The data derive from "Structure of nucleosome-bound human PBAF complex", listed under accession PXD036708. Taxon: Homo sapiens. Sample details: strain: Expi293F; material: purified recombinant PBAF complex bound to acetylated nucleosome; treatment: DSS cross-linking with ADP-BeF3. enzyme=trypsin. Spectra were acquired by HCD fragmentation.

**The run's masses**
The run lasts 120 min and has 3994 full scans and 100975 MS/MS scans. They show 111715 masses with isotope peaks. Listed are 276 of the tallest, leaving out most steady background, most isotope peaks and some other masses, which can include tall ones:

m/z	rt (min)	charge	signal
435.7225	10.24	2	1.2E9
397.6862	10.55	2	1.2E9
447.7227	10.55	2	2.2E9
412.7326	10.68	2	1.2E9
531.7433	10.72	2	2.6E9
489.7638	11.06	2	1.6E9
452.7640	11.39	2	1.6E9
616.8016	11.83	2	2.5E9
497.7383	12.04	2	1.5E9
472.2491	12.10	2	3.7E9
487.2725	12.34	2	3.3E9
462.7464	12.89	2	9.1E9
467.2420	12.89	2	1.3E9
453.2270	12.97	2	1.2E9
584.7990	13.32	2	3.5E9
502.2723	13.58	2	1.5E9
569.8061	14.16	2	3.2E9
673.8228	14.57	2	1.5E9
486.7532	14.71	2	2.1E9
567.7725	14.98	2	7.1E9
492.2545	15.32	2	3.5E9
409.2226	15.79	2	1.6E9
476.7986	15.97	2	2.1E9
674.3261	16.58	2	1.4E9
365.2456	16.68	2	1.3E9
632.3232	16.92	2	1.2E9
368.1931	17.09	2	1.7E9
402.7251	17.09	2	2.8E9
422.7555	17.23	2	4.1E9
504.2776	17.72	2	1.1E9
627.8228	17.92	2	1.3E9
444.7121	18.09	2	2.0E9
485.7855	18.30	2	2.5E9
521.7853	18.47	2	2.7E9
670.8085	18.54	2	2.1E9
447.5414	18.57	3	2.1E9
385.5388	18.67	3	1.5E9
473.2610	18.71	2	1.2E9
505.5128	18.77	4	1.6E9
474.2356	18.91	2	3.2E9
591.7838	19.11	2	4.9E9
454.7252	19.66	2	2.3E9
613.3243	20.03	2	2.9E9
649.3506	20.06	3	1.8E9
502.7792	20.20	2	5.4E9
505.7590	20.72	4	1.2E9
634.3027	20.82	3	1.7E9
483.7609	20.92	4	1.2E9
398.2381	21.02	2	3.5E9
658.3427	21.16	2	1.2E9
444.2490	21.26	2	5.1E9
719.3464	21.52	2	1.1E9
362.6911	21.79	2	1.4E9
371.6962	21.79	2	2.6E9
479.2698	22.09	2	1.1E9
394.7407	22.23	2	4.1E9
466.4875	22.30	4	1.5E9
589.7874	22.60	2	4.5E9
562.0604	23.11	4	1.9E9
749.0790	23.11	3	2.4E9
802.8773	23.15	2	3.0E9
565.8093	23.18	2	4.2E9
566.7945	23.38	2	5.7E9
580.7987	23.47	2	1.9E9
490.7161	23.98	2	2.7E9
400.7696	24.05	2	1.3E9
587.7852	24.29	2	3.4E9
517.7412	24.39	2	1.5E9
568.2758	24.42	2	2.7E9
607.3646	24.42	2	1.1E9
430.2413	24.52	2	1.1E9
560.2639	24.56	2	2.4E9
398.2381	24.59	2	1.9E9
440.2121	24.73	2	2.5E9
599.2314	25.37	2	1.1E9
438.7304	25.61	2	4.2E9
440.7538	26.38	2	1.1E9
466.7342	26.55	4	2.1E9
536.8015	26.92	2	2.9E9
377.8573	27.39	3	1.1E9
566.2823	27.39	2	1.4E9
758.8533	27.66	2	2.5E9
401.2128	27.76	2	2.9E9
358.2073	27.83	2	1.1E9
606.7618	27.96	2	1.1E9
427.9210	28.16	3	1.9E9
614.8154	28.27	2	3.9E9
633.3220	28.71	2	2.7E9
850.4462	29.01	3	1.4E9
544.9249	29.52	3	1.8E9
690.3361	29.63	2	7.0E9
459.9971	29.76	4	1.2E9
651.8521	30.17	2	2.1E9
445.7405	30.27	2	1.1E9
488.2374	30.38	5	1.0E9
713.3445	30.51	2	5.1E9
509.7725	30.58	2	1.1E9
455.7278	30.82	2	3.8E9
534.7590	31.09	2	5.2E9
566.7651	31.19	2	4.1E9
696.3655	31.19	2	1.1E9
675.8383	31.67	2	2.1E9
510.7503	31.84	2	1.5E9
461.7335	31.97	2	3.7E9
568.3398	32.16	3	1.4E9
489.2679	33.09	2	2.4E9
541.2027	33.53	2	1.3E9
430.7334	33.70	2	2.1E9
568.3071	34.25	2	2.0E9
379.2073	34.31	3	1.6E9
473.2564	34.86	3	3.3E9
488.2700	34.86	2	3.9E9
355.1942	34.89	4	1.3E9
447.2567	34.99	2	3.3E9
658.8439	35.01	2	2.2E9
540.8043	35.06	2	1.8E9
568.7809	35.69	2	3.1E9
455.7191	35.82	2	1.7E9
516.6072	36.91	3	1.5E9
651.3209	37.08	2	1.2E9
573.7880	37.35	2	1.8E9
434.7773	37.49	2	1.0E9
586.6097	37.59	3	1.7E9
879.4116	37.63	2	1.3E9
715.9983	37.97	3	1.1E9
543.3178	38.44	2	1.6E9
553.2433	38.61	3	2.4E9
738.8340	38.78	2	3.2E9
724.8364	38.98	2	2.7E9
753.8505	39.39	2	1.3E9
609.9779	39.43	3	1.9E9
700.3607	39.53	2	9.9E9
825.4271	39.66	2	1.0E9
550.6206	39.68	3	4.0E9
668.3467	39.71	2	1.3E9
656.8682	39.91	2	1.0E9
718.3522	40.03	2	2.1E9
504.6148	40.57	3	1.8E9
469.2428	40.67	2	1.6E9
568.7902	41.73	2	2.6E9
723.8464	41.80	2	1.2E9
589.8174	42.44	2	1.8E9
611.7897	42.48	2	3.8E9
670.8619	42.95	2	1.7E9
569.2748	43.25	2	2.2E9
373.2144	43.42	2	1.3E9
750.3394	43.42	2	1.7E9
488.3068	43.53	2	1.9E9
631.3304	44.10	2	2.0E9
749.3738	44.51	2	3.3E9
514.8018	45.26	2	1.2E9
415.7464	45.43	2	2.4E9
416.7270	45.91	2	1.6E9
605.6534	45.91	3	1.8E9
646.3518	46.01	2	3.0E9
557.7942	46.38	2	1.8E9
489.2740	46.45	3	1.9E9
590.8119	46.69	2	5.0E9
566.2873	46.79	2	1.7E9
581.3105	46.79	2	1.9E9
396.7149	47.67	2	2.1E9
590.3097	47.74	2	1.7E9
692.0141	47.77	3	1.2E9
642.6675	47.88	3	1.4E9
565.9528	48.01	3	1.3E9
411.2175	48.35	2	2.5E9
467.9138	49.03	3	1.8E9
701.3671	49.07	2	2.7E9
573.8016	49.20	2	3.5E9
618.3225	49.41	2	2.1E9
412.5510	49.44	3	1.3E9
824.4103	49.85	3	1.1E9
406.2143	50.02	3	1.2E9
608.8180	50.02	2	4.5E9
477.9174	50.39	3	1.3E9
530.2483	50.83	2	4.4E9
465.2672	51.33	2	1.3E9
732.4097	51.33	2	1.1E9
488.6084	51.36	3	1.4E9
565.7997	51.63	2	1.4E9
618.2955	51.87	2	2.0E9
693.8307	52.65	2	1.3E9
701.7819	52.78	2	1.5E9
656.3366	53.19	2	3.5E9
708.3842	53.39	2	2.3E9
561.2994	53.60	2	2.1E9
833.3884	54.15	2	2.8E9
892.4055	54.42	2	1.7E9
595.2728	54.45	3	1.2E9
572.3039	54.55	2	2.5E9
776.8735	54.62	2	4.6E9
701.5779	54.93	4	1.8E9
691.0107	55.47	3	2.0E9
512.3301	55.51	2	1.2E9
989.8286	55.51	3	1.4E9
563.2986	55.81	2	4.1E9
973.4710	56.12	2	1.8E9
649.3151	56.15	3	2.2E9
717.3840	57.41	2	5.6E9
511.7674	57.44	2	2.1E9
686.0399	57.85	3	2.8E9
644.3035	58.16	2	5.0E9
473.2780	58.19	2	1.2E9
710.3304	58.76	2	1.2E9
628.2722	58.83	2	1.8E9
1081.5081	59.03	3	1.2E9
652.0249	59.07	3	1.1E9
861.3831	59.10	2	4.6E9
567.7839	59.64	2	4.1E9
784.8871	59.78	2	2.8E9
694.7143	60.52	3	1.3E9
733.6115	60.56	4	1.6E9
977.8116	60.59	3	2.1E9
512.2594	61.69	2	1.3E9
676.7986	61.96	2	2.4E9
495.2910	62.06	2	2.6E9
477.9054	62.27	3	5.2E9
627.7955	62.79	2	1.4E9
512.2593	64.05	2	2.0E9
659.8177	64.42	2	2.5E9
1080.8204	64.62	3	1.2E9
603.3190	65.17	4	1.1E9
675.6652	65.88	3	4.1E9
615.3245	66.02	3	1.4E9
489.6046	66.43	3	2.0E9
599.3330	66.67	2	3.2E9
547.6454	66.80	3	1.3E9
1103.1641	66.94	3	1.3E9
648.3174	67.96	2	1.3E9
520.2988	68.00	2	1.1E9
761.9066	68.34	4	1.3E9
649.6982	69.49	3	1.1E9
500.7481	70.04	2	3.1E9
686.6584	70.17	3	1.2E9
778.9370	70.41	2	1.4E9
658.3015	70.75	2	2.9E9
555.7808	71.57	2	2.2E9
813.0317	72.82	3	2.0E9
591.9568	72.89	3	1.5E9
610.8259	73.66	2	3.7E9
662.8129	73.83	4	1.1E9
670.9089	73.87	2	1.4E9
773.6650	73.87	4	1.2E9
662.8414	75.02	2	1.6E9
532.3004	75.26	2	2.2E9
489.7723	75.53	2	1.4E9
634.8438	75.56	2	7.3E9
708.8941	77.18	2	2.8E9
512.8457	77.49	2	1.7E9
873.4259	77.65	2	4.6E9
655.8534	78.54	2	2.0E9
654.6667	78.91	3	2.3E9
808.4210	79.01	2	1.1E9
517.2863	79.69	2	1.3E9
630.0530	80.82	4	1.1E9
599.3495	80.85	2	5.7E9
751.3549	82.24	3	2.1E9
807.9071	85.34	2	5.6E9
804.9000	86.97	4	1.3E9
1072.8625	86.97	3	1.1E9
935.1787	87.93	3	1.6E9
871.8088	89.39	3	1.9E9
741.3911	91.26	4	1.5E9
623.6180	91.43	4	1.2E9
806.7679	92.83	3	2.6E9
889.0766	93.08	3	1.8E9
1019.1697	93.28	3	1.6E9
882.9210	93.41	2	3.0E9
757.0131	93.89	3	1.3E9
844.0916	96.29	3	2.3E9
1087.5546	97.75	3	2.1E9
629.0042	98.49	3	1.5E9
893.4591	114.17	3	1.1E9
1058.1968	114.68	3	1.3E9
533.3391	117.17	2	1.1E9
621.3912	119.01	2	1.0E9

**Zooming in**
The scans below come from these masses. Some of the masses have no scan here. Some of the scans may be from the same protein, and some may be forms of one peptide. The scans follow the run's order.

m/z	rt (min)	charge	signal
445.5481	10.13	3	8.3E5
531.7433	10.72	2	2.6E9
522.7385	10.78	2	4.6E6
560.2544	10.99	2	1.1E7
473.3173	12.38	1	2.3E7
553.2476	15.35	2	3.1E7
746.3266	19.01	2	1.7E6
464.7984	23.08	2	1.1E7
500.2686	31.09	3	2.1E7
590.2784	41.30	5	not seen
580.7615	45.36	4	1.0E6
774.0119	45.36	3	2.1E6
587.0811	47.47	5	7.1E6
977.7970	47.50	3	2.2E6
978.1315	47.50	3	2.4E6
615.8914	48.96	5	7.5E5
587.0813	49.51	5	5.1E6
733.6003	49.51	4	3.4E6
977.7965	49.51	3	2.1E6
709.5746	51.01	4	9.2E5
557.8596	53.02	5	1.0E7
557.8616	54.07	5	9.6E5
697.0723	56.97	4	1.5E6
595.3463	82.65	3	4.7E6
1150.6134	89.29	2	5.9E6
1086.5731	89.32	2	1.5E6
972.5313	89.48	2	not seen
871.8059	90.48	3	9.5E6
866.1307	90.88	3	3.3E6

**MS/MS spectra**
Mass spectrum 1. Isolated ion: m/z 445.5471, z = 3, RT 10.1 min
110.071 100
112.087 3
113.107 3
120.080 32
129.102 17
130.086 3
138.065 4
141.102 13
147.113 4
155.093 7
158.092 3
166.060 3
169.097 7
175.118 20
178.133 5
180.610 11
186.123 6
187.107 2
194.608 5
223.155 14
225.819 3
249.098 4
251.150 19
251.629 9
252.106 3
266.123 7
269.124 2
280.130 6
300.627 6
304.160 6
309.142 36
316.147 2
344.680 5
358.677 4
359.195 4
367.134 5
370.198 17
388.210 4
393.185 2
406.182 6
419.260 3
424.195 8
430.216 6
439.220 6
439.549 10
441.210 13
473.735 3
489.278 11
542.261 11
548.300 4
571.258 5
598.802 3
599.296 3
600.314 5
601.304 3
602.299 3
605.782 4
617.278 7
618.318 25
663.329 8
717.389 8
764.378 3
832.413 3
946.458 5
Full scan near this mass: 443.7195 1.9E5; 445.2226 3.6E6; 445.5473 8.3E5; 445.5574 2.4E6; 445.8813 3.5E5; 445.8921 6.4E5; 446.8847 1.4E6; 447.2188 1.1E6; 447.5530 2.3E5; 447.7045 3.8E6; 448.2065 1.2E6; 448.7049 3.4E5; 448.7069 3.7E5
Proposed sequence: HQGTFTDEK[Carbamidomethyl]SK (prob. 70%)
Peak identities: y1 = 147.11, y3 = 419.26, y4 = 548.30, y5 = 663.33, y6 = 764.38, y10++ = 599.30, b2 = 266.12, b4 = 424.20, b5 = 571.26, y1-H2O = 129.10, y1-NH3 = 130.09, b2-NH3 = 249.10, b4-H2O = 406.18, precursor-H2O+++ = 439.55, Imm-H = 110.07, Imm-F = 120.08

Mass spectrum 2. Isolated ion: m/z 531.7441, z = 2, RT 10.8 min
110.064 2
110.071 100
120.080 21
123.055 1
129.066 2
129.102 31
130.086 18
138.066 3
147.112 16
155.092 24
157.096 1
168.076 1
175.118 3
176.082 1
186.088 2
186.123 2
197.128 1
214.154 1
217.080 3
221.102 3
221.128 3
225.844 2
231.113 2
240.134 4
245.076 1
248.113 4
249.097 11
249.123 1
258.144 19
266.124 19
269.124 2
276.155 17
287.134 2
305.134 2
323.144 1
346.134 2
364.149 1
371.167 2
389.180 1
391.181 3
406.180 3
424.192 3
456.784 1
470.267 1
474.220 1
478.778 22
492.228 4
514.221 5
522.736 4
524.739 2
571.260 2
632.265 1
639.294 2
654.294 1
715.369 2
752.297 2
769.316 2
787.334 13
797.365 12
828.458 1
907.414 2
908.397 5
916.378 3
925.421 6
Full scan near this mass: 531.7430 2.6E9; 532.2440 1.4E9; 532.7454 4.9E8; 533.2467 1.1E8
Proposed sequence: HQGTFTDEK (prob. 99%)
Peak identities: y1 = 147.11, y2 = 276.16, y3 = 391.18, y4 = 492.23, y5 = 639.29, y7 = 797.37, y8 = 925.42, b2 = 266.12, b3 = 323.14, b4 = 424.19, b5 = 571.26, b7 = 787.33, b8 = 916.38, y1-H2O = 129.10, y1-NH3 = 130.09, y2-H2O = 258.14, y4-H2O = 474.22, y8-H2O = 907.41, y8-NH3 = 908.40, b2-H2O = 248.11, b2-NH3 = 249.10, b3-H2O = 305.13, b4-H2O = 406.18, b6-H2O = 654.29, precursor-H2O++ = 522.74, int QG = 186.09, int TD = 217.08, int TF-CO = 221.13, int TF-H2O = 231.11, int DE = 245.08, int TF = 249.12, int QGT-H2O = 269.12, int QGT = 287.13, int FTD = 364.15, Imm-H = 110.07, Imm-F = 120.08

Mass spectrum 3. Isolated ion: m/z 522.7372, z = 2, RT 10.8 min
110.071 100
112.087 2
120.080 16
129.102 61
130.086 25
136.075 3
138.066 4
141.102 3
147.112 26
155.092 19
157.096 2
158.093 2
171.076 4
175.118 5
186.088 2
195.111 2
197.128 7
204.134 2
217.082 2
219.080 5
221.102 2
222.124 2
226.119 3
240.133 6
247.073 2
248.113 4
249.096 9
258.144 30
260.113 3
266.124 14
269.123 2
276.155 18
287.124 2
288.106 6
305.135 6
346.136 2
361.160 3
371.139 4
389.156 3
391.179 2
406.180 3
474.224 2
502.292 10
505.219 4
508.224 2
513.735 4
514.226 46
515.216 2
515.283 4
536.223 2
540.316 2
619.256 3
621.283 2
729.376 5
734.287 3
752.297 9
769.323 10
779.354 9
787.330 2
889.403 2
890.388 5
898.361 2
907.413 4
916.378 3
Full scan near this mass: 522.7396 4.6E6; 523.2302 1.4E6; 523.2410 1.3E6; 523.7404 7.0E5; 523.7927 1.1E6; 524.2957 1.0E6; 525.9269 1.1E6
Relative to scan 2, this peptide measures about 18.01 Da lighter. Recurring here: scan 2's b2, y1, y2 and y3. Shifted by that mass: that scan's b7 to 769.32, b8 to 898.36, y5 to 621.28, y7 to 779.35, y8 to 907.41.
Proposed sequence: HQGTFT[Dehydrated]DEK (prob. 55%) / HQGT[Dehydrated]FTDEK (prob. 15%) / HQGTFTD[Dehydrated]EK (prob. 5%)
Peak identities, taking the likeliest candidate: y1 = 147.11, y2 = 276.16, y3 = 391.18, y5 = 621.28, y7 = 779.35, y8 = 907.41, b2 = 266.12, b7 = 769.32, b8 = 898.36, y1-H2O = 129.10, y1-NH3 = 130.09, y2-H2O = 258.14, y8-H2O = 889.40, y8-NH3 = 890.39, b2-H2O = 248.11, b2-NH3 = 249.10, b3-H2O = 305.14, b4-H2O = 406.18, b7-NH3 = 752.30, precursor-H2O++ = 513.74, precursor-NH3++ = 514.23, int QG-CO = 158.09, int QG = 186.09, int FT[Dehydrated]D = 346.14, Imm-H = 110.07, Imm-F = 120.08

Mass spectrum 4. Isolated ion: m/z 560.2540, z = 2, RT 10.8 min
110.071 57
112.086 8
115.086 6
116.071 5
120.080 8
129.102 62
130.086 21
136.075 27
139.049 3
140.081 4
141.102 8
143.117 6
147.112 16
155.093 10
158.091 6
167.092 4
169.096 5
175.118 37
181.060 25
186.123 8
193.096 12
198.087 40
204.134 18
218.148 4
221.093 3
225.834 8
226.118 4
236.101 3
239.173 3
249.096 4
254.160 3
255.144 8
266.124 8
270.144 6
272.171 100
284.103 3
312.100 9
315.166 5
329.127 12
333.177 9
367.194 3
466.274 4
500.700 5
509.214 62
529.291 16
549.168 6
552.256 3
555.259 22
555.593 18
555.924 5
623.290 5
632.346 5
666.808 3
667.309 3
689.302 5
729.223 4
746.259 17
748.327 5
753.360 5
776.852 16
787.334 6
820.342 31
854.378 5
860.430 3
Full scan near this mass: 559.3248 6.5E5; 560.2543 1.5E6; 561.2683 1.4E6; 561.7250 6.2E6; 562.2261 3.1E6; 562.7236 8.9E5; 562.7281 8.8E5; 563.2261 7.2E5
Proposed sequence: HQGTFTDE[Carbamidomethyl]K (prob. 35%)
Peak identities: y1 = 147.11, y2 = 333.18, y7 = 854.38, b2 = 266.12, b7 = 787.33, y1-H2O = 129.10, y1-NH3 = 130.09, y2-H2O = 315.17, b2-NH3 = 249.10, Imm-H = 110.07, Imm-F = 120.08

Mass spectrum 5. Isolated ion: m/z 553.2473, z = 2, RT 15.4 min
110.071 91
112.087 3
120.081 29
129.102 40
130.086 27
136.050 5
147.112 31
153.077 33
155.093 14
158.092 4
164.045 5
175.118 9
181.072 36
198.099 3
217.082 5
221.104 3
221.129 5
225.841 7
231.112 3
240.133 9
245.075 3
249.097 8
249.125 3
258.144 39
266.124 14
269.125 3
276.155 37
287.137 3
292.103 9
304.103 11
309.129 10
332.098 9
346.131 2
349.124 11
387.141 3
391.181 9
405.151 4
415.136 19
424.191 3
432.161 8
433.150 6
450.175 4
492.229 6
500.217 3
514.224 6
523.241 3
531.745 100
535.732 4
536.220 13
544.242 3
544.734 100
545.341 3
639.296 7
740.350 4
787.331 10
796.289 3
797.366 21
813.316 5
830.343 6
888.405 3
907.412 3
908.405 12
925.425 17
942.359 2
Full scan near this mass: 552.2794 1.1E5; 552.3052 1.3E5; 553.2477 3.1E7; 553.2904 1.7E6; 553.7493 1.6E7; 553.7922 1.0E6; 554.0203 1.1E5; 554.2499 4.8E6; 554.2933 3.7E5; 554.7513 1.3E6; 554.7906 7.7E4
Compared with scan 2, the neutral mass is about 43.01 Da heavier. Shared peaks include that scan's y1, y2, y3, y4, y5, y7 and y8. Shifted by that mass: scan 2's b2 to 309.13, b7 to 830.34.
Proposed sequence: [Carbamyl]-HQGTFTDEK (prob. 90%)
Peak identities: y1 = 147.11, y2 = 276.16, y3 = 391.18, y4 = 492.23, y5 = 639.30, y6 = 740.35, y7 = 797.37, y8 = 925.43, b1 = 181.07, b2 = 309.13, b7 = 830.34, y1-H2O = 129.10, y1-NH3 = 130.09, y2-H2O = 258.14, y8-H2O = 907.41, y8-NH3 = 908.41, b2-NH3 = 292.10, b3-NH3 = 349.12, b4-NH3 = 450.18, b7-NH3 = 813.32, b8-NH3 = 942.36, a1 = 153.08, precursor-H2O++ = 544.24, precursor-NH3++ = 544.73, int TD = 217.08, int TF-CO = 221.13, int TF-H2O = 231.11, int DE = 245.08, int TF = 249.13, int QGT-H2O = 269.13, int QGT = 287.14, Imm-H = 110.07, Imm-F = 120.08

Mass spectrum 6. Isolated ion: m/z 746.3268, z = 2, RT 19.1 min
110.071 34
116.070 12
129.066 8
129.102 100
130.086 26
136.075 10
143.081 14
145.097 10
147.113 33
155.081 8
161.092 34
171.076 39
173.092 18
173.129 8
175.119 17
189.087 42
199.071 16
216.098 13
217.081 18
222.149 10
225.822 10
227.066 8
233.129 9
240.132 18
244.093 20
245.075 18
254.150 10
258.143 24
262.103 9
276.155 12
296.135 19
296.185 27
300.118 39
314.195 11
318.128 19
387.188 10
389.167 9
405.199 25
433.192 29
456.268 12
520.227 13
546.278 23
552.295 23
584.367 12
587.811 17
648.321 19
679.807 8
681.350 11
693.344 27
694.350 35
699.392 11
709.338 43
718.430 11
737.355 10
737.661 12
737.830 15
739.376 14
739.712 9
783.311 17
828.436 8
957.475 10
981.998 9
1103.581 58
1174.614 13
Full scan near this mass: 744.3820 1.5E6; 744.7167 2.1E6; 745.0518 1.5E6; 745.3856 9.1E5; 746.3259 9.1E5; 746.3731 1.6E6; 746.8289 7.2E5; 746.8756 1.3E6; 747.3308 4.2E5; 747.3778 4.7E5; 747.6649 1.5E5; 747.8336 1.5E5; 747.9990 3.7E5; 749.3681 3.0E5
Proposed sequence: ASHHIYPYSSSQD (prob. 99%)
Peak identities: y2 = 262.10, y7 = 783.31, b3 = 296.14, b4 = 433.19, b5 = 546.28, b6 = 709.34, b12++ = 679.81, y2-H2O = 244.09, y2-NH3 = 245.08, a4 = 405.20, Imm-H = 110.07, Imm-Y = 136.08

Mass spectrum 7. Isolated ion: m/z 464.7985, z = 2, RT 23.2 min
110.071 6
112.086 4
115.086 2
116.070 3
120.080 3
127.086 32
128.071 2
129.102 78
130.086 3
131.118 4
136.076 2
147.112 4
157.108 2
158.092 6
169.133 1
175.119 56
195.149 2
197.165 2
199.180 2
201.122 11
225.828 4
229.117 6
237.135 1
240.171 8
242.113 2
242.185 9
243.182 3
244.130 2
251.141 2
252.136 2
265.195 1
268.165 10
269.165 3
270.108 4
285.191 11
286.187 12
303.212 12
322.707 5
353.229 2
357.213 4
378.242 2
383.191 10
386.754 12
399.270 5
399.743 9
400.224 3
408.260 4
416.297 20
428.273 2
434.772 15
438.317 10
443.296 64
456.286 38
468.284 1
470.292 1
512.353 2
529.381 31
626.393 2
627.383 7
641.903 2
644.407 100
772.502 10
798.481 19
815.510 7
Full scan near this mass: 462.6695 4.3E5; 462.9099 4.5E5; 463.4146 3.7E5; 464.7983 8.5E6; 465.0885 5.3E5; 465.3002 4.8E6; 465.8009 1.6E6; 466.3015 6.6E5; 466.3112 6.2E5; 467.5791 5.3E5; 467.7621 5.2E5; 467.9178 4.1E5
Proposed sequence: LK[Carbamyl]DIIKR (prob. 60%) / [Carbamyl]-LKDIIKR (prob. 30%)
Peak identities, taking the likeliest candidate: y1 = 175.12, y2 = 303.21, y3 = 416.30, y4 = 529.38, y4++ = 265.20, y5 = 644.41, y5++ = 322.71, y6 = 815.51, y6++ = 408.26, b2 = 285.19, b3 = 400.22, b5 = 626.39, y1-H2O = 157.11, y1-NH3 = 158.09, y2-NH3 = 286.19, y3-NH3 = 399.27, y4-NH3 = 512.35, y5-NH3 = 627.38, y6-NH3 = 798.48, y6-NH3++ = 399.74, b2-NH3 = 268.17, b3-NH3 = 383.19, precursor-NH3++ = 456.29, int DI-CO = 201.12, int DI = 229.12, int IK = 242.19, Imm-R-NH3 = 112.09

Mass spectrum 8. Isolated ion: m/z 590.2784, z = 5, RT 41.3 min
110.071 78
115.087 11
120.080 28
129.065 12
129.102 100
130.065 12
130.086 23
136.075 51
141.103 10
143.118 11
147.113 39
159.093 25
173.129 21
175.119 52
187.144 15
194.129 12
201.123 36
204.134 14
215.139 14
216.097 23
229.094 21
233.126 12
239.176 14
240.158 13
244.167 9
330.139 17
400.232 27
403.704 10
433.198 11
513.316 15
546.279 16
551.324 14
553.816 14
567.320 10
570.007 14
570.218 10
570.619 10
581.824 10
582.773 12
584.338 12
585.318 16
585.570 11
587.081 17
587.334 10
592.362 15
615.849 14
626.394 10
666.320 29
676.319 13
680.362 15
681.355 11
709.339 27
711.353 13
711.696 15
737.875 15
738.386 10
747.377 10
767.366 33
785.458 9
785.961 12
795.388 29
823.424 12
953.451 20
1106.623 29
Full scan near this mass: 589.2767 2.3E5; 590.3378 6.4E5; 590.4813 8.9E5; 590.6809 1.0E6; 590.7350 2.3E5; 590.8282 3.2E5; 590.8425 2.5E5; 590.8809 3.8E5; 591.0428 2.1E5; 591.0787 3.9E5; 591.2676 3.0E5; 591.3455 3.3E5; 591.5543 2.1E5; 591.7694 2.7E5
Compared with scan 6, this peptide measures about 1455.72 Da heavier. Recurring here: scan 6's b4, b5 and b6.
Proposed sequence: ASHHIYPYSSSQDDEEWLRPVM[Oxidation]RK (prob. 85%)
Peak identities: y1 = 147.11, y8++ = 551.32, y9++ = 615.85, y10++ = 680.36, y11++ = 737.88, y12++ = 795.39, b4 = 433.20, b5 = 546.28, b6 = 709.34, b7++ = 403.70, y1-H2O = 129.10, y1-NH3 = 130.09, y6-NH3 = 785.46, int EWLR = 585.32, Imm-H = 110.07, Imm-Y = 136.08, Imm-W = 159.09

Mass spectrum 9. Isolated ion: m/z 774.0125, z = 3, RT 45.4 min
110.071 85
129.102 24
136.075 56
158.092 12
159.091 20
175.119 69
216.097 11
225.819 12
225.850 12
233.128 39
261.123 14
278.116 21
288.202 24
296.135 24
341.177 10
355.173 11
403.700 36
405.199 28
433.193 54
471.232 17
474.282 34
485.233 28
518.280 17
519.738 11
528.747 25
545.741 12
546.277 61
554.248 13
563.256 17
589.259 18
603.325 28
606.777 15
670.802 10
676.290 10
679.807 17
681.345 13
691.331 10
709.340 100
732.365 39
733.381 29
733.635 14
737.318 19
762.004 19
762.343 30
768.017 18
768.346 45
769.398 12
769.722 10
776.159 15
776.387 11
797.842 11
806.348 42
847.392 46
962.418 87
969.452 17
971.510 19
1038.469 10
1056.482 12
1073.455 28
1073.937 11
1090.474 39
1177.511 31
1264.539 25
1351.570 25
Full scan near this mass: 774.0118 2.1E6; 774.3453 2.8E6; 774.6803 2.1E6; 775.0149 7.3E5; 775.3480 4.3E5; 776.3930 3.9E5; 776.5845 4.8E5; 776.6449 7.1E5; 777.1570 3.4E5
Relative to scan 6, the neutral mass is about 828.38 Da heavier. The peaks in common include that scan's b3, b4, b5, b6 and b12++. Shifted by that mass: scan 6's y2 to 1090.47 (y8 here).
Proposed sequence: ASHHIYPYSSSQDDEEWLR (prob. 99%)
Peak identities: y1 = 175.12, y2 = 288.20, y3 = 474.28, y4 = 603.33, y5 = 732.37, y6 = 847.39, y7 = 962.42, y8 = 1090.47, y8++ = 545.74, y9 = 1177.51, y9++ = 589.26, y10 = 1264.54, y11 = 1351.57, y11++ = 676.29, y13++ = 806.35, b3 = 296.14, b4 = 433.19, b5 = 546.28, b6 = 709.34, b6++ = 355.17, b7++ = 403.70, b8 = 969.45, b8++ = 485.23, b9 = 1056.48, b9++ = 528.75, b12++ = 679.81, b13++ = 737.32, b18++ = 1073.46, y1-NH3 = 158.09, b6-H2O = 691.33, b9-H2O = 1038.47, b9-H2O++ = 519.74, b10-H2O++ = 563.26, b11-H2O++ = 606.78, b12-H2O++ = 670.80, a4 = 405.20, a5 = 518.28, a6 = 681.35, int SQ = 216.10, int YP-CO = 233.13, int YP = 261.12, Imm-H = 110.07, Imm-Y = 136.08, Imm-W = 159.09

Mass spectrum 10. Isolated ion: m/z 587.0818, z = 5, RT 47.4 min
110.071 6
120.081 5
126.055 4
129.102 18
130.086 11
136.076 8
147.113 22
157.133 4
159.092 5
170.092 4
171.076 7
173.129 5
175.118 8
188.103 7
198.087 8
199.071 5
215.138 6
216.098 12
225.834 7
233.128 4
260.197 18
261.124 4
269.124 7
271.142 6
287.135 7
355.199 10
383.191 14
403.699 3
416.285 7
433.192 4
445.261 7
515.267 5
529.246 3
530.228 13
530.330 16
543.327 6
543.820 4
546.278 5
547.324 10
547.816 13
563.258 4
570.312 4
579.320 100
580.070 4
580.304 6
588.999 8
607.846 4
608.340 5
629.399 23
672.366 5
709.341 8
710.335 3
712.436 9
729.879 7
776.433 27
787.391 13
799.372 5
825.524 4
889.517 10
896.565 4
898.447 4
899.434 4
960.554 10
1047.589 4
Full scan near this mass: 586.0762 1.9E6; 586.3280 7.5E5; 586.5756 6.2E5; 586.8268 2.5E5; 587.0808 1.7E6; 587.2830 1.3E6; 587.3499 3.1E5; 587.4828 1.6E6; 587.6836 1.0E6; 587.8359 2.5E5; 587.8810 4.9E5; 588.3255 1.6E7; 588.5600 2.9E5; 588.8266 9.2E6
Relative to scan 8, this peptide measures about 15.98 Da lighter. Shared peaks include that scan's b4, b5, b6, b7++ and y1. Moved by the same mass, divided by the ion's charge: scan 8's y8++ to 543.33, y9++ to 607.85, y10++ to 672.37, y11++ to 729.88, y12++ to 787.39.
Proposed sequence: ASHHIYPYSSSQDDEEWLRPVMRK (prob. 90%)
Peak identities: y1 = 147.11, y8++ = 543.33, y9++ = 607.85, y10++ = 672.37, y11++ = 729.88, y12++ = 787.39, b4 = 433.19, b5 = 546.28, b6 = 709.34, b7++ = 403.70, b14+++ = 530.23, y1-H2O = 129.10, y1-NH3 = 130.09, b10-H2O++ = 563.26, Imm-H = 110.07, Imm-Y = 136.08, Imm-W = 159.09

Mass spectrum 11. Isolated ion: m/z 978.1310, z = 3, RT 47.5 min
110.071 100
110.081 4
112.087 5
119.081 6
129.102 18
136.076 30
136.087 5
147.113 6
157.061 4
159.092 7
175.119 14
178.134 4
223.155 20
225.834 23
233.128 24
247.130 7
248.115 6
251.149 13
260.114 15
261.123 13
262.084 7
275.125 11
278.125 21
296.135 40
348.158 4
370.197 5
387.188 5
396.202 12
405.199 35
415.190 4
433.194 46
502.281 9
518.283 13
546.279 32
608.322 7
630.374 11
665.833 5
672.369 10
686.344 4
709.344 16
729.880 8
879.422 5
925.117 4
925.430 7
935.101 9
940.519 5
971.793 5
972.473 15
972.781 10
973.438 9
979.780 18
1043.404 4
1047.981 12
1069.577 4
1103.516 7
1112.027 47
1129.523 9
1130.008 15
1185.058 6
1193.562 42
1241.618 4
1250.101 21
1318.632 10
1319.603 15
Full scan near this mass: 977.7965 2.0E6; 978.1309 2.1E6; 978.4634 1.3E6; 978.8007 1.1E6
Proposed sequence: ASHHIYPYSSSQDDEEWLRPVMRK with an M+1 precursor (prob. 90%)
Peak identities: y1 = 147.11, y5 = 630.37, y10++ = 672.37, y11++ = 729.88, y18++ = 1112.03, y19++ = 1193.56, y20++ = 1250.10, y21++ = 1318.63, y21+++ = 879.42, b3 = 296.14, b4 = 433.19, b5 = 546.28, b6 = 709.34, y1-H2O = 129.10, y18-NH3++ = 1103.52, y19-NH3++ = 1185.06, b3-H2O = 278.13, a4 = 405.20, a5 = 518.28, precursor-H2O+++ = 971.79, int HI-CO = 223.16, int YP-CO = 233.13, int HH-CO = 247.13, int HI = 251.15, int YP = 261.12, int HH = 275.13, int PYS = 348.16, Imm-H = 110.07, Imm-R-NH3 = 112.09, Imm-Y = 136.08, Imm-W = 159.09

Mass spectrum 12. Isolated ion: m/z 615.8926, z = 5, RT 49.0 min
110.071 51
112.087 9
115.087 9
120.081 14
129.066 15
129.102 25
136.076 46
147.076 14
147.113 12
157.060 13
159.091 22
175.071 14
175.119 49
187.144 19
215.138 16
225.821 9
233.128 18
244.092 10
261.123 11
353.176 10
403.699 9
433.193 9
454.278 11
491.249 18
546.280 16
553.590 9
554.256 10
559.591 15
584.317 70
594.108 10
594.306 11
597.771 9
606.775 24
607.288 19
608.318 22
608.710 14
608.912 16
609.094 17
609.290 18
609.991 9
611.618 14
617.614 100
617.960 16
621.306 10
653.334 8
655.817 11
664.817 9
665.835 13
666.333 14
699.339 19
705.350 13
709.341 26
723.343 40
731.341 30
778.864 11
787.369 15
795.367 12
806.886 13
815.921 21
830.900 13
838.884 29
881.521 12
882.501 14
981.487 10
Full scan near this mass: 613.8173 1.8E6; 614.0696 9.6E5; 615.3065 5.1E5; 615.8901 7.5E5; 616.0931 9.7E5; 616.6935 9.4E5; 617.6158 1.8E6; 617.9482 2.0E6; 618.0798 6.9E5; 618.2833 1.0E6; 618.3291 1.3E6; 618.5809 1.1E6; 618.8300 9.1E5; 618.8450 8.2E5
Proposed sequence: SK[Carbamidomethyl]ASHHIYPYSSSQDDEEWLRPVMR (prob. 15%) / SKASH[Carbamidomethyl]HIYPYSSSQDDEEWLRPVMR (prob. 10%) / SKASHH[Carbamidomethyl]IYPYSSSQDDEEWLRPVMR (prob. 10%) / [Carbamidomethyl]-SKASHHIYPYSSSQDDEEWLRPVMR (prob. 5%)
Peak identities, taking the likeliest candidate: y1 = 175.12, y9++ = 608.32, y10++ = 665.84, y11++ = 723.34, y12++ = 787.37, y13++ = 830.90, y13+++ = 554.26, b6 = 705.35, b6++ = 353.18, b8 = 981.49, b8++ = 491.25, b10++ = 621.31, b11++ = 664.82, y12-NH3++ = 778.86, b11-H2O++ = 655.82, b12-H2O++ = 699.34, b14-H2O++ = 806.89, int ASHH = 433.19, Imm-H = 110.07, Imm-R-NH3 = 112.09, Imm-Y = 136.08, Imm-W = 159.09, y10++ iso1 = 666.33

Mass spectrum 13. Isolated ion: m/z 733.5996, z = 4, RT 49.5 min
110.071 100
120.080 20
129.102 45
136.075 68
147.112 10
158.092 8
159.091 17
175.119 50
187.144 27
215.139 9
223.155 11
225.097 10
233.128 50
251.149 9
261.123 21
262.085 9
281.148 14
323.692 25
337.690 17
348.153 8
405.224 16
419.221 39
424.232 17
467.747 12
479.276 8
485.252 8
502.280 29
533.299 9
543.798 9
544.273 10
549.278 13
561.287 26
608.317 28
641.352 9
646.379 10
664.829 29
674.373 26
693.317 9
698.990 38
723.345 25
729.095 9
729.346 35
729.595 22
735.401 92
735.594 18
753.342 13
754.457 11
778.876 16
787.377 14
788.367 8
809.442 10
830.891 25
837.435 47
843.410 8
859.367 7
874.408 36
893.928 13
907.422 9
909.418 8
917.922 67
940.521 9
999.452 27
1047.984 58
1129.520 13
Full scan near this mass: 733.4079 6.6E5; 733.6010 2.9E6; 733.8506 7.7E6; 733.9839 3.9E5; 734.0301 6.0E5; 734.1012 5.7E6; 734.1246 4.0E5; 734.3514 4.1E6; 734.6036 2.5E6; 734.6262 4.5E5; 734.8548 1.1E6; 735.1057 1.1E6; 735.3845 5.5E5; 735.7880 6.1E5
Proposed sequence: KASHHIYPYSSSQDDEEWLRPVMR (prob. 99%)
Peak identities: y1 = 175.12, y3 = 405.22, y4 = 502.28, y7++ = 479.28, y8++ = 543.80, y9++ = 608.32, y11++ = 723.35, y12++ = 787.38, y13++ = 830.89, y14++ = 874.41, y15++ = 917.92, y16++ = 999.45, y17++ = 1047.98, y17+++ = 698.99, y18++ = 1129.52, y18+++ = 753.34, b4 = 424.23, b5 = 561.29, b5++ = 281.15, b6 = 674.37, b6++ = 337.69, b7 = 837.44, b7++ = 419.22, b8++ = 467.75, b9++ = 549.28, y1-NH3 = 158.09, y4-NH3 = 485.25, y5-NH3 = 641.35, y7-NH3 = 940.52, a6 = 646.38, a7 = 809.44, precursor-H2O++++ = 729.10, precursor-NH3++++ = 729.35, int HI-CO = 223.16, int SH = 225.10, int YP-CO = 233.13, int HI = 251.15, int YP = 261.12, int PYS = 348.15, Imm-H = 110.07, Imm-Y = 136.08, Imm-W = 159.09, precursor-NH3++++ iso1 = 729.60

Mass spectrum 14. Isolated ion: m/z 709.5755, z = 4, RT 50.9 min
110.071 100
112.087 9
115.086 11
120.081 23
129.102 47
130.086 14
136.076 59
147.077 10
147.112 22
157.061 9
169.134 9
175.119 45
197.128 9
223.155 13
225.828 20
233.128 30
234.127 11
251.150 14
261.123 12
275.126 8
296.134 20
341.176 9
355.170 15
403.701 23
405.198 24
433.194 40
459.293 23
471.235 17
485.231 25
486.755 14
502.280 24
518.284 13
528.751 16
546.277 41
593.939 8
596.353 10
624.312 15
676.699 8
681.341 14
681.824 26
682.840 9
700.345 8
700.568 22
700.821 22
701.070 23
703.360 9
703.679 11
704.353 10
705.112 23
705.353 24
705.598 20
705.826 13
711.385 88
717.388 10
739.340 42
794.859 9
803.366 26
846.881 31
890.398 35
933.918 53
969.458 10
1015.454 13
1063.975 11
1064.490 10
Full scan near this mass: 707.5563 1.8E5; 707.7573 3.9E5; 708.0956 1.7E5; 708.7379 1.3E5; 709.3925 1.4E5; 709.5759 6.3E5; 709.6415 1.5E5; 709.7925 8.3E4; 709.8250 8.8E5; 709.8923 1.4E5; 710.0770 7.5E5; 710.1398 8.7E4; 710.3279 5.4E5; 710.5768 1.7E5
Relative to scan 13, the neutral mass is about 96.10 Da lighter. The peaks in common include scan 13's y1 and y4. Shifted by that mass, divided by the ion's charge: that scan's y12++ to 739.34 (y11++ here).
Proposed sequence: ASHHIYPYSSSQDDEEW[Dioxidation]LRPVMR (prob. 80%)
Peak identities: y1 = 175.12, y4 = 502.28, y9++ = 624.31, y10++ = 681.82, y11++ = 739.34, y12++ = 803.37, y13++ = 846.88, y14++ = 890.40, y14+++ = 593.94, y15++ = 933.92, y16++ = 1015.45, y17++ = 1063.98, b3 = 296.13, b4 = 433.19, b5 = 546.28, b6++ = 355.17, b7++ = 403.70, b8 = 969.46, b8++ = 485.23, b9++ = 528.75, y7-NH3++ = 486.76, y12-NH3++ = 794.86, a4 = 405.20, a5 = 518.28, int PV-CO = 169.13, int PV = 197.13, int HI-CO = 223.16, int YP-CO = 233.13, int HI = 251.15, int YP = 261.12, int HH = 275.13, Imm-H = 110.07, Imm-R-NH3 = 112.09, Imm-Y = 136.08

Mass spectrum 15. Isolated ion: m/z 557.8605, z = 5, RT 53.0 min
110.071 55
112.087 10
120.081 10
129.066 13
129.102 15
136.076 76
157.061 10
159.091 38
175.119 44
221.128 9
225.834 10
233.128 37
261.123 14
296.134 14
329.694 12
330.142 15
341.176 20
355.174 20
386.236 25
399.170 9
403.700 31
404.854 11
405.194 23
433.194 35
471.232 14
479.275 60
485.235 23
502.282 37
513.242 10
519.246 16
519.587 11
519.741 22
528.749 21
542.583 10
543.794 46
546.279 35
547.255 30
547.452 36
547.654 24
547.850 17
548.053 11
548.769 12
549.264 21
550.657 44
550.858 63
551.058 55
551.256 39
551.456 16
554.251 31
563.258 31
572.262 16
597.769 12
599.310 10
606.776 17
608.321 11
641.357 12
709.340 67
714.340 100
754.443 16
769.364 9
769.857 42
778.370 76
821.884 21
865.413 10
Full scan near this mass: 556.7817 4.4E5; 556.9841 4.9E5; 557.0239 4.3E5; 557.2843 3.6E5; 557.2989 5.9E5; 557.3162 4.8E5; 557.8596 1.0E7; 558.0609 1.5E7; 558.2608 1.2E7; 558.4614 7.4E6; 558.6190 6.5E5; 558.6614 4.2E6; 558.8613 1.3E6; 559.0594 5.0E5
Proposed sequence: ASHHIYPYSSSQD[Dehydrated]DEEWLRPVMR (prob. 35%) / ASHHIYPYSSSQDD[Dehydrated]EEWLRPVMR (prob. 35%) / ASHHIYPYSSSQDDE[Dehydrated]EWLRPVMR (prob. 15%)
Peak identities, taking the likeliest candidate: y1 = 175.12, y4 = 502.28, y5++ = 329.69, y6++ = 386.24, y7++ = 479.28, y8++ = 543.79, y9++ = 608.32, y11++ = 714.34, y12++ = 778.37, y12+++ = 519.25, y13++ = 821.88, b3 = 296.13, b4 = 433.19, b5 = 546.28, b6 = 709.34, b6++ = 355.17, b7++ = 403.70, b8++ = 485.24, b9++ = 528.75, b10++ = 572.26, y5-NH3 = 641.36, y6-NH3 = 754.44, y9-H2O++ = 599.31, y12-H2O++ = 769.36, y12-NH3++ = 769.86, b9-H2O++ = 519.74, b10-H2O++ = 563.26, b11-H2O++ = 606.78, int YP-CO = 233.13, int YP = 261.12, Imm-H = 110.07, Imm-R-NH3 = 112.09, Imm-Y = 136.08, Imm-W = 159.09

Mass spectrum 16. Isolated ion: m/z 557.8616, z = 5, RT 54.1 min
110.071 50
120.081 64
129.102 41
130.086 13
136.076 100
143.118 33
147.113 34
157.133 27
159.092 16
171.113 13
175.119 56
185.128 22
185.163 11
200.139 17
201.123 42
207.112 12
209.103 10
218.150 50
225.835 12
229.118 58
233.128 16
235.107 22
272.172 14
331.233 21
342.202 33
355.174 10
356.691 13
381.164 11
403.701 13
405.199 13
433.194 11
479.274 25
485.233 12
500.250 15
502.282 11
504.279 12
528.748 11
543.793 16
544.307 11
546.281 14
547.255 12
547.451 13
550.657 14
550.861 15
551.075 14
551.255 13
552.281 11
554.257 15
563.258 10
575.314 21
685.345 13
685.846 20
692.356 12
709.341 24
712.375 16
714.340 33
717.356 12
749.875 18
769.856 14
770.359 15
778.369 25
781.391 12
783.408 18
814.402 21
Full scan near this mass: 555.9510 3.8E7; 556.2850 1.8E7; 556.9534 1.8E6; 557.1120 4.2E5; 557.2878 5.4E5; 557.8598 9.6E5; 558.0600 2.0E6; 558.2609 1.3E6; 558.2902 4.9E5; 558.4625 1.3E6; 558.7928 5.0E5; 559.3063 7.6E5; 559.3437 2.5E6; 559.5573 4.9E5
Proposed sequence: ASHHIYPYSSSQD[Dehydrated]DEEWLRPVMR (prob. 30%) / ASHHIYPYSSSQDD[Dehydrated]EEWLRPVMR (prob. 30%) / ASHHIYPYSSSQDDE[Dehydrated]EWLRPVMR (prob. 15%)
Peak identities, taking the likeliest candidate: y1 = 175.12, y4 = 502.28, y7++ = 479.27, y8++ = 543.79, y11++ = 714.34, y12++ = 778.37, b4 = 433.19, b5 = 546.28, b6 = 709.34, b6++ = 355.17, b7++ = 403.70, b8++ = 485.23, b9++ = 528.75, y12-NH3++ = 769.86, b10-H2O++ = 563.26, a4 = 405.20, precursor-H2O^5 = 554.26, Imm-H = 110.07, Imm-Y = 136.08, Imm-W = 159.09, y12-NH3++ iso1 = 770.36

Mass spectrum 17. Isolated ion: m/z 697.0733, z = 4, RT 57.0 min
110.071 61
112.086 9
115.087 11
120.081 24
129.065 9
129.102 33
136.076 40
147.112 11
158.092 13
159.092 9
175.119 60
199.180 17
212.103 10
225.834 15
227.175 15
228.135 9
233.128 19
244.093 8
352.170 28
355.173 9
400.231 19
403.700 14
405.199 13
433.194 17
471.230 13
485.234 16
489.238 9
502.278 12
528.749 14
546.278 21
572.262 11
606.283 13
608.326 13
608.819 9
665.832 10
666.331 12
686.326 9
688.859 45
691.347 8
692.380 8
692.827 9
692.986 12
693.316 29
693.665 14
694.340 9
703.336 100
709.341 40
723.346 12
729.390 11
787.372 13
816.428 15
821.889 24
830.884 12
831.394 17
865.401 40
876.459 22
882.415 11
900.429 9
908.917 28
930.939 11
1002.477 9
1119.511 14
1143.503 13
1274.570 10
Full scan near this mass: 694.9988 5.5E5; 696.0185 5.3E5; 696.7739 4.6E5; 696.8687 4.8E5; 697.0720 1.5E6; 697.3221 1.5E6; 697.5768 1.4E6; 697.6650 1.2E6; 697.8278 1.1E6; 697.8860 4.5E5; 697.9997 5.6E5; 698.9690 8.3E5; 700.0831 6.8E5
Compared with scan 13, this peptide measures about 146.11 Da lighter. Recurring here: that scan's y1, y4, y9++, y11++ and y12++.
Proposed sequence: ASHHIYPYSSS[Dehydrated]QDDEEWLRPVMR (prob. 75%) / ASHHIYPYSS[Dehydrated]SQDDEEWLRPVMR (prob. 15%)
Peak identities, taking the likeliest candidate: y1 = 175.12, y4 = 502.28, y9++ = 608.33, y10++ = 665.83, y11++ = 723.35, y12++ = 787.37, y13++ = 821.89, y14++ = 865.40, y15++ = 908.92, y15+++ = 606.28, y17+++ = 692.99, b4 = 433.19, b5 = 546.28, b6 = 709.34, b6++ = 355.17, b7++ = 403.70, b8++ = 485.23, b9++ = 528.75, b10++ = 572.26, y1-NH3 = 158.09, a4 = 405.20, precursor-NH3++++ = 692.83, int QD = 244.09, Imm-H = 110.07, Imm-R-NH3 = 112.09, Imm-Y = 136.08, Imm-W = 159.09, y10++ iso1 = 666.33, y17+++ iso1 = 693.32

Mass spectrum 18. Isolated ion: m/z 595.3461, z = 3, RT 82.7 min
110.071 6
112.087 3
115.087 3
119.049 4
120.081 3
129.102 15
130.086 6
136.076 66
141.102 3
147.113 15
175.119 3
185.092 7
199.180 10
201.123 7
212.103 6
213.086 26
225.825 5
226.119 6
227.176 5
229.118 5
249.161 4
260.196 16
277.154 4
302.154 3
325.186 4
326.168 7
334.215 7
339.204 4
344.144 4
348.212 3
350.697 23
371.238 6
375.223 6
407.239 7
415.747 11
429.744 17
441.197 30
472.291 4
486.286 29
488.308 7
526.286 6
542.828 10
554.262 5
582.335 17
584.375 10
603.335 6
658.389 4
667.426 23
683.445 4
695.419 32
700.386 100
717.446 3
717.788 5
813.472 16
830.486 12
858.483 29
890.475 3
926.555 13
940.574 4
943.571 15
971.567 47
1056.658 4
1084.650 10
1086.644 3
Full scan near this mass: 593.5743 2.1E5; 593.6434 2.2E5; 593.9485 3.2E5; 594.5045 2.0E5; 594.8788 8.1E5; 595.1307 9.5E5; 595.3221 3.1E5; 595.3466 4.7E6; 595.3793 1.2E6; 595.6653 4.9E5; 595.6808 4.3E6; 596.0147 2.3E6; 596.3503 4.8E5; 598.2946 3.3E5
Proposed sequence: LTRPNIYLIPDIDLK (prob. 99%)
Peak identities: y1 = 147.11, y2 = 260.20, y3 = 375.22, y4 = 488.31, y5 = 603.34, y6 = 700.39, y6++ = 350.70, y7 = 813.47, y7++ = 407.24, y8 = 926.56, b3 = 371.24, b5 = 582.34, b6 = 695.42, b6++ = 348.21, b7 = 858.48, b7++ = 429.74, b8 = 971.57, b8++ = 486.29, b9 = 1084.65, b9++ = 542.83, y1-H2O = 129.10, y1-NH3 = 130.09, b6-H2O++ = 339.20, a6 = 667.43, a7 = 830.49, a8 = 943.57, a9 = 1056.66, int PD-CO = 185.09, int LI-CO = 199.18, int DI-CO = 201.12, int PN = 212.10, int PD = 213.09, int LI = 227.18, int DI = 229.12, int IY-CO = 249.16, int IY = 277.15, int PNI = 325.19, int IPD = 326.17, int DID = 344.14, int PDID = 441.20, Imm-R-NH3 = 112.09, Imm-Y = 136.08

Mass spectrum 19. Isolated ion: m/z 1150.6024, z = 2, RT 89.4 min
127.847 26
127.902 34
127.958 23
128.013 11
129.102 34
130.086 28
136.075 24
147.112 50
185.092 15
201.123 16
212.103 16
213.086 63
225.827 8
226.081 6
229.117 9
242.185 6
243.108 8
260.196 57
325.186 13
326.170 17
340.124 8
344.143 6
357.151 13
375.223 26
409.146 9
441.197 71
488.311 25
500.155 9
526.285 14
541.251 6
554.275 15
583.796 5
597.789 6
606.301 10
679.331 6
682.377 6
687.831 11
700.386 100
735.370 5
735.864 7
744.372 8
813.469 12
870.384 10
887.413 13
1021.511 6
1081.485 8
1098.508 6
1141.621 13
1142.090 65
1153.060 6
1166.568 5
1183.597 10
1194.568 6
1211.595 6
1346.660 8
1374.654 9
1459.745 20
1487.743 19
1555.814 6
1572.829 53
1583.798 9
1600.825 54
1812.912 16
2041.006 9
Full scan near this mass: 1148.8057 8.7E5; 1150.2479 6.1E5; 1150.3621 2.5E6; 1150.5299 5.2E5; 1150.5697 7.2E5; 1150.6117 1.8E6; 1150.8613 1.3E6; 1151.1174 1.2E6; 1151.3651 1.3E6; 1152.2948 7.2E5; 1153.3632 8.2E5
Against scan 18, this peptide measures about 516.17 Da heavier. Shared peaks include that scan's y1, y2, y3, y4, y6 and y7. Moved by the same mass, divided by the ion's charge: scan 18's b3 to 887.41 (b7 here), b5 to 1098.51 (b9 here), b6 to 1211.60 (b10 here), b6++ to 606.30 (b10++ here), b7 to 1374.65 (b11 here).
Proposed sequence: QNNC[Carbamidomethyl]LTRPNIYLIPDIDLK (prob. 99%)
Peak identities: y1 = 147.11, y2 = 260.20, y3 = 375.22, y4 = 488.31, y6 = 700.39, y7 = 813.47, b2 = 243.11, b3 = 357.15, b7 = 887.41, b9 = 1098.51, b10 = 1211.60, b10++ = 606.30, b11 = 1374.65, b11++ = 687.83, b12 = 1487.74, b12++ = 744.37, b13 = 1600.83, b15 = 1812.91, b17 = 2041.01, y1-H2O = 129.10, y1-NH3 = 130.09, y2-H2O = 242.19, y6-H2O = 682.38, b2-NH3 = 226.08, b3-NH3 = 340.12, b4-NH3 = 500.16, b7-NH3 = 870.38, b9-NH3 = 1081.49, b10-NH3 = 1194.57, b10-NH3++ = 597.79, b12-H2O++ = 735.37, b12-NH3++ = 735.86, b13-NH3 = 1583.80, a10 = 1183.60, a11 = 1346.66, a12 = 1459.75, a13 = 1572.83, precursor-NH3++ = 1142.09, int PD-CO = 185.09, int DI-CO = 201.12, int PN = 212.10, int PD = 213.09, int DI = 229.12, int PNI = 325.19, int IPD = 326.17, int DID = 344.14, int PDID = 441.20, Imm-Y = 136.08

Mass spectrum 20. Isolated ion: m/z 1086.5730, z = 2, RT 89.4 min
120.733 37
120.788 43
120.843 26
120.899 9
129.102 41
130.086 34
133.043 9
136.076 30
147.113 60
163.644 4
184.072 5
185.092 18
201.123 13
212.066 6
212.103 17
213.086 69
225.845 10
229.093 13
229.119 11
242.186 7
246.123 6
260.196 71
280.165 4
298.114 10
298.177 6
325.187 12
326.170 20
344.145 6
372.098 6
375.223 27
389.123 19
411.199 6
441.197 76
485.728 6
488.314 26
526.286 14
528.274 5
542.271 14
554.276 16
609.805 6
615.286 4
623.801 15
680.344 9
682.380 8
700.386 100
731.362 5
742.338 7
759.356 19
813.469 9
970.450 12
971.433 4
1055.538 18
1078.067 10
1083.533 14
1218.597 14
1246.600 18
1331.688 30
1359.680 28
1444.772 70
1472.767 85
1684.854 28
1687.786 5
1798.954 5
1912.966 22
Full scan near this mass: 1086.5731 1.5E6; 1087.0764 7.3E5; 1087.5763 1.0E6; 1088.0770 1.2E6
Relative to scan 19, the neutral mass is about 128.06 Da lighter. Recurring here: that scan's y1, y2, y3, y6 and y7. Moved by the same mass, divided by the ion's charge: scan 19's b3 to 229.09 (b2 here), b7 to 759.36 (b6 here), b9 to 970.45 (b8 here), b10 to 1083.53 (b9 here), b10++ to 542.27 (b9++ here).
Proposed sequence: NNC[Carbamidomethyl]LTRPNIYLIPDIDLK (prob. 99%)
Peak identities: y1 = 147.11, y2 = 260.20, y3 = 375.22, y6 = 700.39, y7 = 813.47, b2 = 229.09, b3 = 389.12, b6 = 759.36, b8 = 970.45, b9 = 1083.53, b9++ = 542.27, b10 = 1246.60, b10++ = 623.80, b11 = 1359.68, b11++ = 680.34, b12 = 1472.77, b14 = 1684.85, b16 = 1912.97, y1-H2O = 129.10, y1-NH3 = 130.09, y2-H2O = 242.19, y6-H2O = 682.38, b2-NH3 = 212.07, b3-NH3 = 372.10, b10-NH3++ = 615.29, a6 = 731.36, a9 = 1055.54, a10 = 1218.60, a11 = 1331.69, a12 = 1444.77, precursor-NH3++ = 1078.07, int PD-CO = 185.09, int DI-CO = 201.12, int PN = 212.10, int PD = 213.09, int DI = 229.12, int PNI = 325.19, int IPD = 326.17, int DID = 344.15, int PDID = 441.20, Imm-C(cam) = 133.04, Imm-Y = 136.08

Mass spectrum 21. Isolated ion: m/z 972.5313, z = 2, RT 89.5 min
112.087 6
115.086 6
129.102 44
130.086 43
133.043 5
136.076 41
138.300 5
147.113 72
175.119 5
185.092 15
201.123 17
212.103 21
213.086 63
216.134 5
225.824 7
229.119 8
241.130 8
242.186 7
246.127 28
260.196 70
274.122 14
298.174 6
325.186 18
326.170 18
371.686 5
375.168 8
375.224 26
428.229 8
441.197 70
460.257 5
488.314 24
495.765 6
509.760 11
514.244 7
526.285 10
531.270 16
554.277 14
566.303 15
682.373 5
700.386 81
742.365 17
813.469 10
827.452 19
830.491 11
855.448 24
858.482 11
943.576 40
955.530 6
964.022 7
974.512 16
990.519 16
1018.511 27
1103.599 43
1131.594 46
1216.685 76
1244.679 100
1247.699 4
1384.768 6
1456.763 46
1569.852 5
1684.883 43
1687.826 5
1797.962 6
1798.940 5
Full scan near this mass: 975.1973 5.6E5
Against scan 18, the neutral mass is about 160.03 Da heavier. Shared peaks include that scan's y1, y2, y3, y6 and y7. Shifted by that mass, divided by the ion's charge: that scan's b3 to 531.27 (b4 here), b5 to 742.37 (b6 here), b6 to 855.45 (b7 here), b7 to 1018.51 (b8 here), b7++ to 509.76 (b8++ here).
Proposed sequence: C[Carbamidomethyl]LTRPNIYLIPDIDLK (prob. 99%)
Peak identities: y1 = 147.11, y2 = 260.20, y3 = 375.22, y6 = 700.39, y7 = 813.47, b2 = 274.12, b3 = 375.17, b4 = 531.27, b6 = 742.37, b7 = 855.45, b8 = 1018.51, b8++ = 509.76, b9 = 1131.59, b9++ = 566.30, b10 = 1244.68, b12 = 1456.76, b13 = 1569.85, b14 = 1684.88, b15 = 1797.96, y1-H2O = 129.10, y1-NH3 = 130.09, y2-H2O = 242.19, y6-H2O = 682.37, b4-NH3 = 514.24, a1 = 133.04, a2 = 246.13, a7 = 827.45, a8 = 990.52, a9 = 1103.60, a10 = 1216.69, precursor-NH3++ = 964.02, int PD-CO = 185.09, int DI-CO = 201.12, int PN = 212.10, int PD = 213.09, int DI = 229.12, int PNI = 325.19, int IPD = 326.17, int PDID = 441.20, Imm-R-NH3 = 112.09, Imm-Y = 136.08

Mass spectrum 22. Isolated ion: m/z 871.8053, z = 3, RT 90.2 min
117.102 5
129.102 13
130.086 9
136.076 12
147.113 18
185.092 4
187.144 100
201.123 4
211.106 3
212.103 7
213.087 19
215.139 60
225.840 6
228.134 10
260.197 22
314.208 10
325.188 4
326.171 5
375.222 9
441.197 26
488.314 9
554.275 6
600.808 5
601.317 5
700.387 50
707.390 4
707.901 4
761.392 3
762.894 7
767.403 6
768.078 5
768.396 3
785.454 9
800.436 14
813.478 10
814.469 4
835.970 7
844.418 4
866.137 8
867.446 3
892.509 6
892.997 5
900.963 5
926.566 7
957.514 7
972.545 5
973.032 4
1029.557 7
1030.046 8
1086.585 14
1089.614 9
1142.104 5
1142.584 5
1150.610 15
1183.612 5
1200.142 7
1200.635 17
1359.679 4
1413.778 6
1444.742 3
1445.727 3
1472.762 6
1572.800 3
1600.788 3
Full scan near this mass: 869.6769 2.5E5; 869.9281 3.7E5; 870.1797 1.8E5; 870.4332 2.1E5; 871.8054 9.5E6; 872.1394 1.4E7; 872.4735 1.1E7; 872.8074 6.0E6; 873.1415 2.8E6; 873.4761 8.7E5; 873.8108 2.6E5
Relative to scan 19, the neutral mass is about 313.20 Da heavier. Recurring here: that scan's y1, y2, y3, y4, y6 and y7. Moved by the same mass, divided by the ion's charge: that scan's b7 to 1200.64 (b10 here), b10++ to 762.89 (b13++ here), b11++ to 844.42 (b14++ here), b12++ to 900.96 (b15++ here).
Proposed sequence: TLVQNNC[Carbamidomethyl]LTRPNIYLIPDIDLK (prob. 99%)
Peak identities: y1 = 147.11, y2 = 260.20, y3 = 375.22, y4 = 488.31, y6 = 700.39, y7 = 813.48, y8 = 926.57, y9 = 1089.61, y12 = 1413.78, y12++ = 707.39, y13++ = 785.45, y14++ = 835.97, y15++ = 892.51, y16++ = 972.55, y17++ = 1029.56, y18++ = 1086.59, y19++ = 1150.61, y19+++ = 767.40, y20++ = 1200.14, b2 = 215.14, b3 = 314.21, b10 = 1200.64, b10++ = 600.81, b13++ = 762.89, b14++ = 844.42, b15++ = 900.96, b16++ = 957.51, y1-H2O = 129.10, y1-NH3 = 130.09, y19-NH3++ = 1142.10, b10-NH3 = 1183.61, a2 = 187.14, precursor-NH3+++ = 866.14, int PD-CO = 185.09, int PN = 212.10, int PD = 213.09, int VQ = 228.13, int PNI = 325.19, int IPD = 326.17, int PDID = 441.20, Imm-Y = 136.08

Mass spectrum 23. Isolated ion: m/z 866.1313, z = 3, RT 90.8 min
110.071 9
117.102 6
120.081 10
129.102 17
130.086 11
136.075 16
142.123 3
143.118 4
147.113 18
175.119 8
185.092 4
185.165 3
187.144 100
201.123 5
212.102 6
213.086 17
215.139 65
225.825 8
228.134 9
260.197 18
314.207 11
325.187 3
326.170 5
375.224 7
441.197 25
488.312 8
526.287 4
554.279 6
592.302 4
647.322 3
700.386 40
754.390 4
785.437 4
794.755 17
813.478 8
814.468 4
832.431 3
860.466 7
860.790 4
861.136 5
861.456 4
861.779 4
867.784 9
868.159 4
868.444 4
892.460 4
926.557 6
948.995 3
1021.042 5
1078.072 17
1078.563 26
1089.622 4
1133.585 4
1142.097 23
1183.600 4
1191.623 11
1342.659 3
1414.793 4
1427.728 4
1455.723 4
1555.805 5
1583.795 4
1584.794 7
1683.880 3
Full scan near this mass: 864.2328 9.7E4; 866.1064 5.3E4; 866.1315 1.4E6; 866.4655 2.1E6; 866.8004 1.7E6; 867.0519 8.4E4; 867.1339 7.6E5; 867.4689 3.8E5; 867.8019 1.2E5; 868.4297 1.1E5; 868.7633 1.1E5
Relative to scan 22, the neutral mass is about 17.02 Da lighter. Recurring here: that scan's y1, y2, y3, y4, y6, y7, y8 and y9. Moved by the same mass, divided by the ion's charge: that scan's b10 to 1183.60, b10++ to 592.30, b13++ to 754.39, b15++ to 892.46, b16++ to 949.00.
Proposed sequence: TLVQNN[Ammonia-loss]C[Carbamidomethyl]LTRPNIYLIPDIDLK (prob. 55%) / TLVQNNC[Carbamidomethyl]LTRPN[Ammonia-loss]IYLIPDIDLK (prob. 10%)
Peak identities, taking the likeliest candidate: y1 = 147.11, y2 = 260.20, y3 = 375.22, y4 = 488.31, y6 = 700.39, y7 = 813.48, y8 = 926.56, y9 = 1089.62, y17++ = 1021.04, y18++ = 1078.07, y19++ = 1142.10, y20++ = 1191.62, y20+++ = 794.76, b2 = 215.14, b3 = 314.21, b10 = 1183.60, b10++ = 592.30, b13++ = 754.39, b15++ = 892.46, b16++ = 949.00, y1-H2O = 129.10, y1-NH3 = 130.09, y19-NH3++ = 1133.59, a2 = 187.14, precursor-NH3+++ = 860.47, int PD-CO = 185.09, int PN = 212.10, int PD = 213.09, int VQ = 228.13, int PNI = 325.19, int IPD = 326.17, int PDID = 441.20, int PDIDL = 554.28, Imm-Y = 136.08

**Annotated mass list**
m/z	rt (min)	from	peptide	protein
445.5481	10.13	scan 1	HQGTFTDEK[Carbamidomethyl]SK (uncertain)	SMARCC1, if the peptide is right
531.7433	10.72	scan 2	HQGTFTDEK	SMARCC1
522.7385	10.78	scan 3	HQGTFT[Dehydrated]DEK (uncertain)	SMARCC1, if the peptide is right
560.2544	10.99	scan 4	HQGTFTDE[Carbamidomethyl]K (only a guess)	SMARCC1, if the peptide is right
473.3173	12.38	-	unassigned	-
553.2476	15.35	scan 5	[Carbamyl]-HQGTFTDEK	SMARCC1
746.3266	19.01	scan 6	ASHHIYPYSSSQD	SMARCC1
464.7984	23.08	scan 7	LK[Carbamyl]DIIKR (site uncertain)	SMARCC1 (or a close relative)
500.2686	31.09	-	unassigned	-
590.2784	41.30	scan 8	ASHHIYPYSSSQDDEEWLRPVM[Oxidation]RK	SMARCC1
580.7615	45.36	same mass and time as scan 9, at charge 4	ASHHIYPYSSSQDDEEWLR	SMARCC1
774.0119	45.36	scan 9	ASHHIYPYSSSQDDEEWLR	SMARCC1
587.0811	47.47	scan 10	ASHHIYPYSSSQDDEEWLRPVMRK	SMARCC1
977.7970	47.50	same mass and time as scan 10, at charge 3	ASHHIYPYSSSQDDEEWLRPVMRK	SMARCC1
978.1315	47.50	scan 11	ASHHIYPYSSSQDDEEWLRPVMRK with an M+1 precursor	SMARCC1
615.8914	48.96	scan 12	SK[Carbamidomethyl]ASHHIYPYSSSQDDEEWLRPVMR (only a guess)	SMARCC1, if the peptide is right
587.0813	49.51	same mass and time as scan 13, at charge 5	KASHHIYPYSSSQDDEEWLRPVMR	SMARCC1
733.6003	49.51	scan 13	KASHHIYPYSSSQDDEEWLRPVMR	SMARCC1
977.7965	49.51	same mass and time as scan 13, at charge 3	KASHHIYPYSSSQDDEEWLRPVMR	SMARCC1
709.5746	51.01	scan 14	ASHHIYPYSSSQDDEEW[Dioxidation]LRPVMR (uncertain)	SMARCC1, if the peptide is right
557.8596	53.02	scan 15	ASHHIYPYSSSQD[Dehydrated]DEEWLRPVMR (site uncertain)	SMARCC1
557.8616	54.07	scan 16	ASHHIYPYSSSQD[Dehydrated]DEEWLRPVMR (only a guess)	SMARCC1, if the peptide is right
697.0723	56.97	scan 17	ASHHIYPYSSS[Dehydrated]QDDEEWLRPVMR (site uncertain)	SMARCC1
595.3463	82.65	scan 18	LTRPNIYLIPDIDLK	SMARCC1
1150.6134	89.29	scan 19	QNNC[Carbamidomethyl]LTRPNIYLIPDIDLK	SMARCC1
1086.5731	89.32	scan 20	NNC[Carbamidomethyl]LTRPNIYLIPDIDLK	SMARCC1
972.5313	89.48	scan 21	C[Carbamidomethyl]LTRPNIYLIPDIDLK	SMARCC1
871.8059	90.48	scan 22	TLVQNNC[Carbamidomethyl]LTRPNIYLIPDIDLK	SMARCC1
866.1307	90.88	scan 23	TLVQNN[Ammonia-loss]C[Carbamidomethyl]LTRPNIYLIPDIDLK (uncertain)	SMARCC1, if the peptide is right

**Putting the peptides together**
- Scans 2, 5, 6, 7, 8, 9, 10, 11, 13, 15, 17, 18, 19, 20, 21 and 22: 12 peptides of SWI/SNF complex subunit SMARCC1 (SMARCC1, Q92922). These scans cover residues 158-179, 184-199 and 201-225 of its 1105 residues. 1 of the peptides could also come from a close relative. Scans 1, 3, 4, 12, 14, 16 and 23 may belong here too.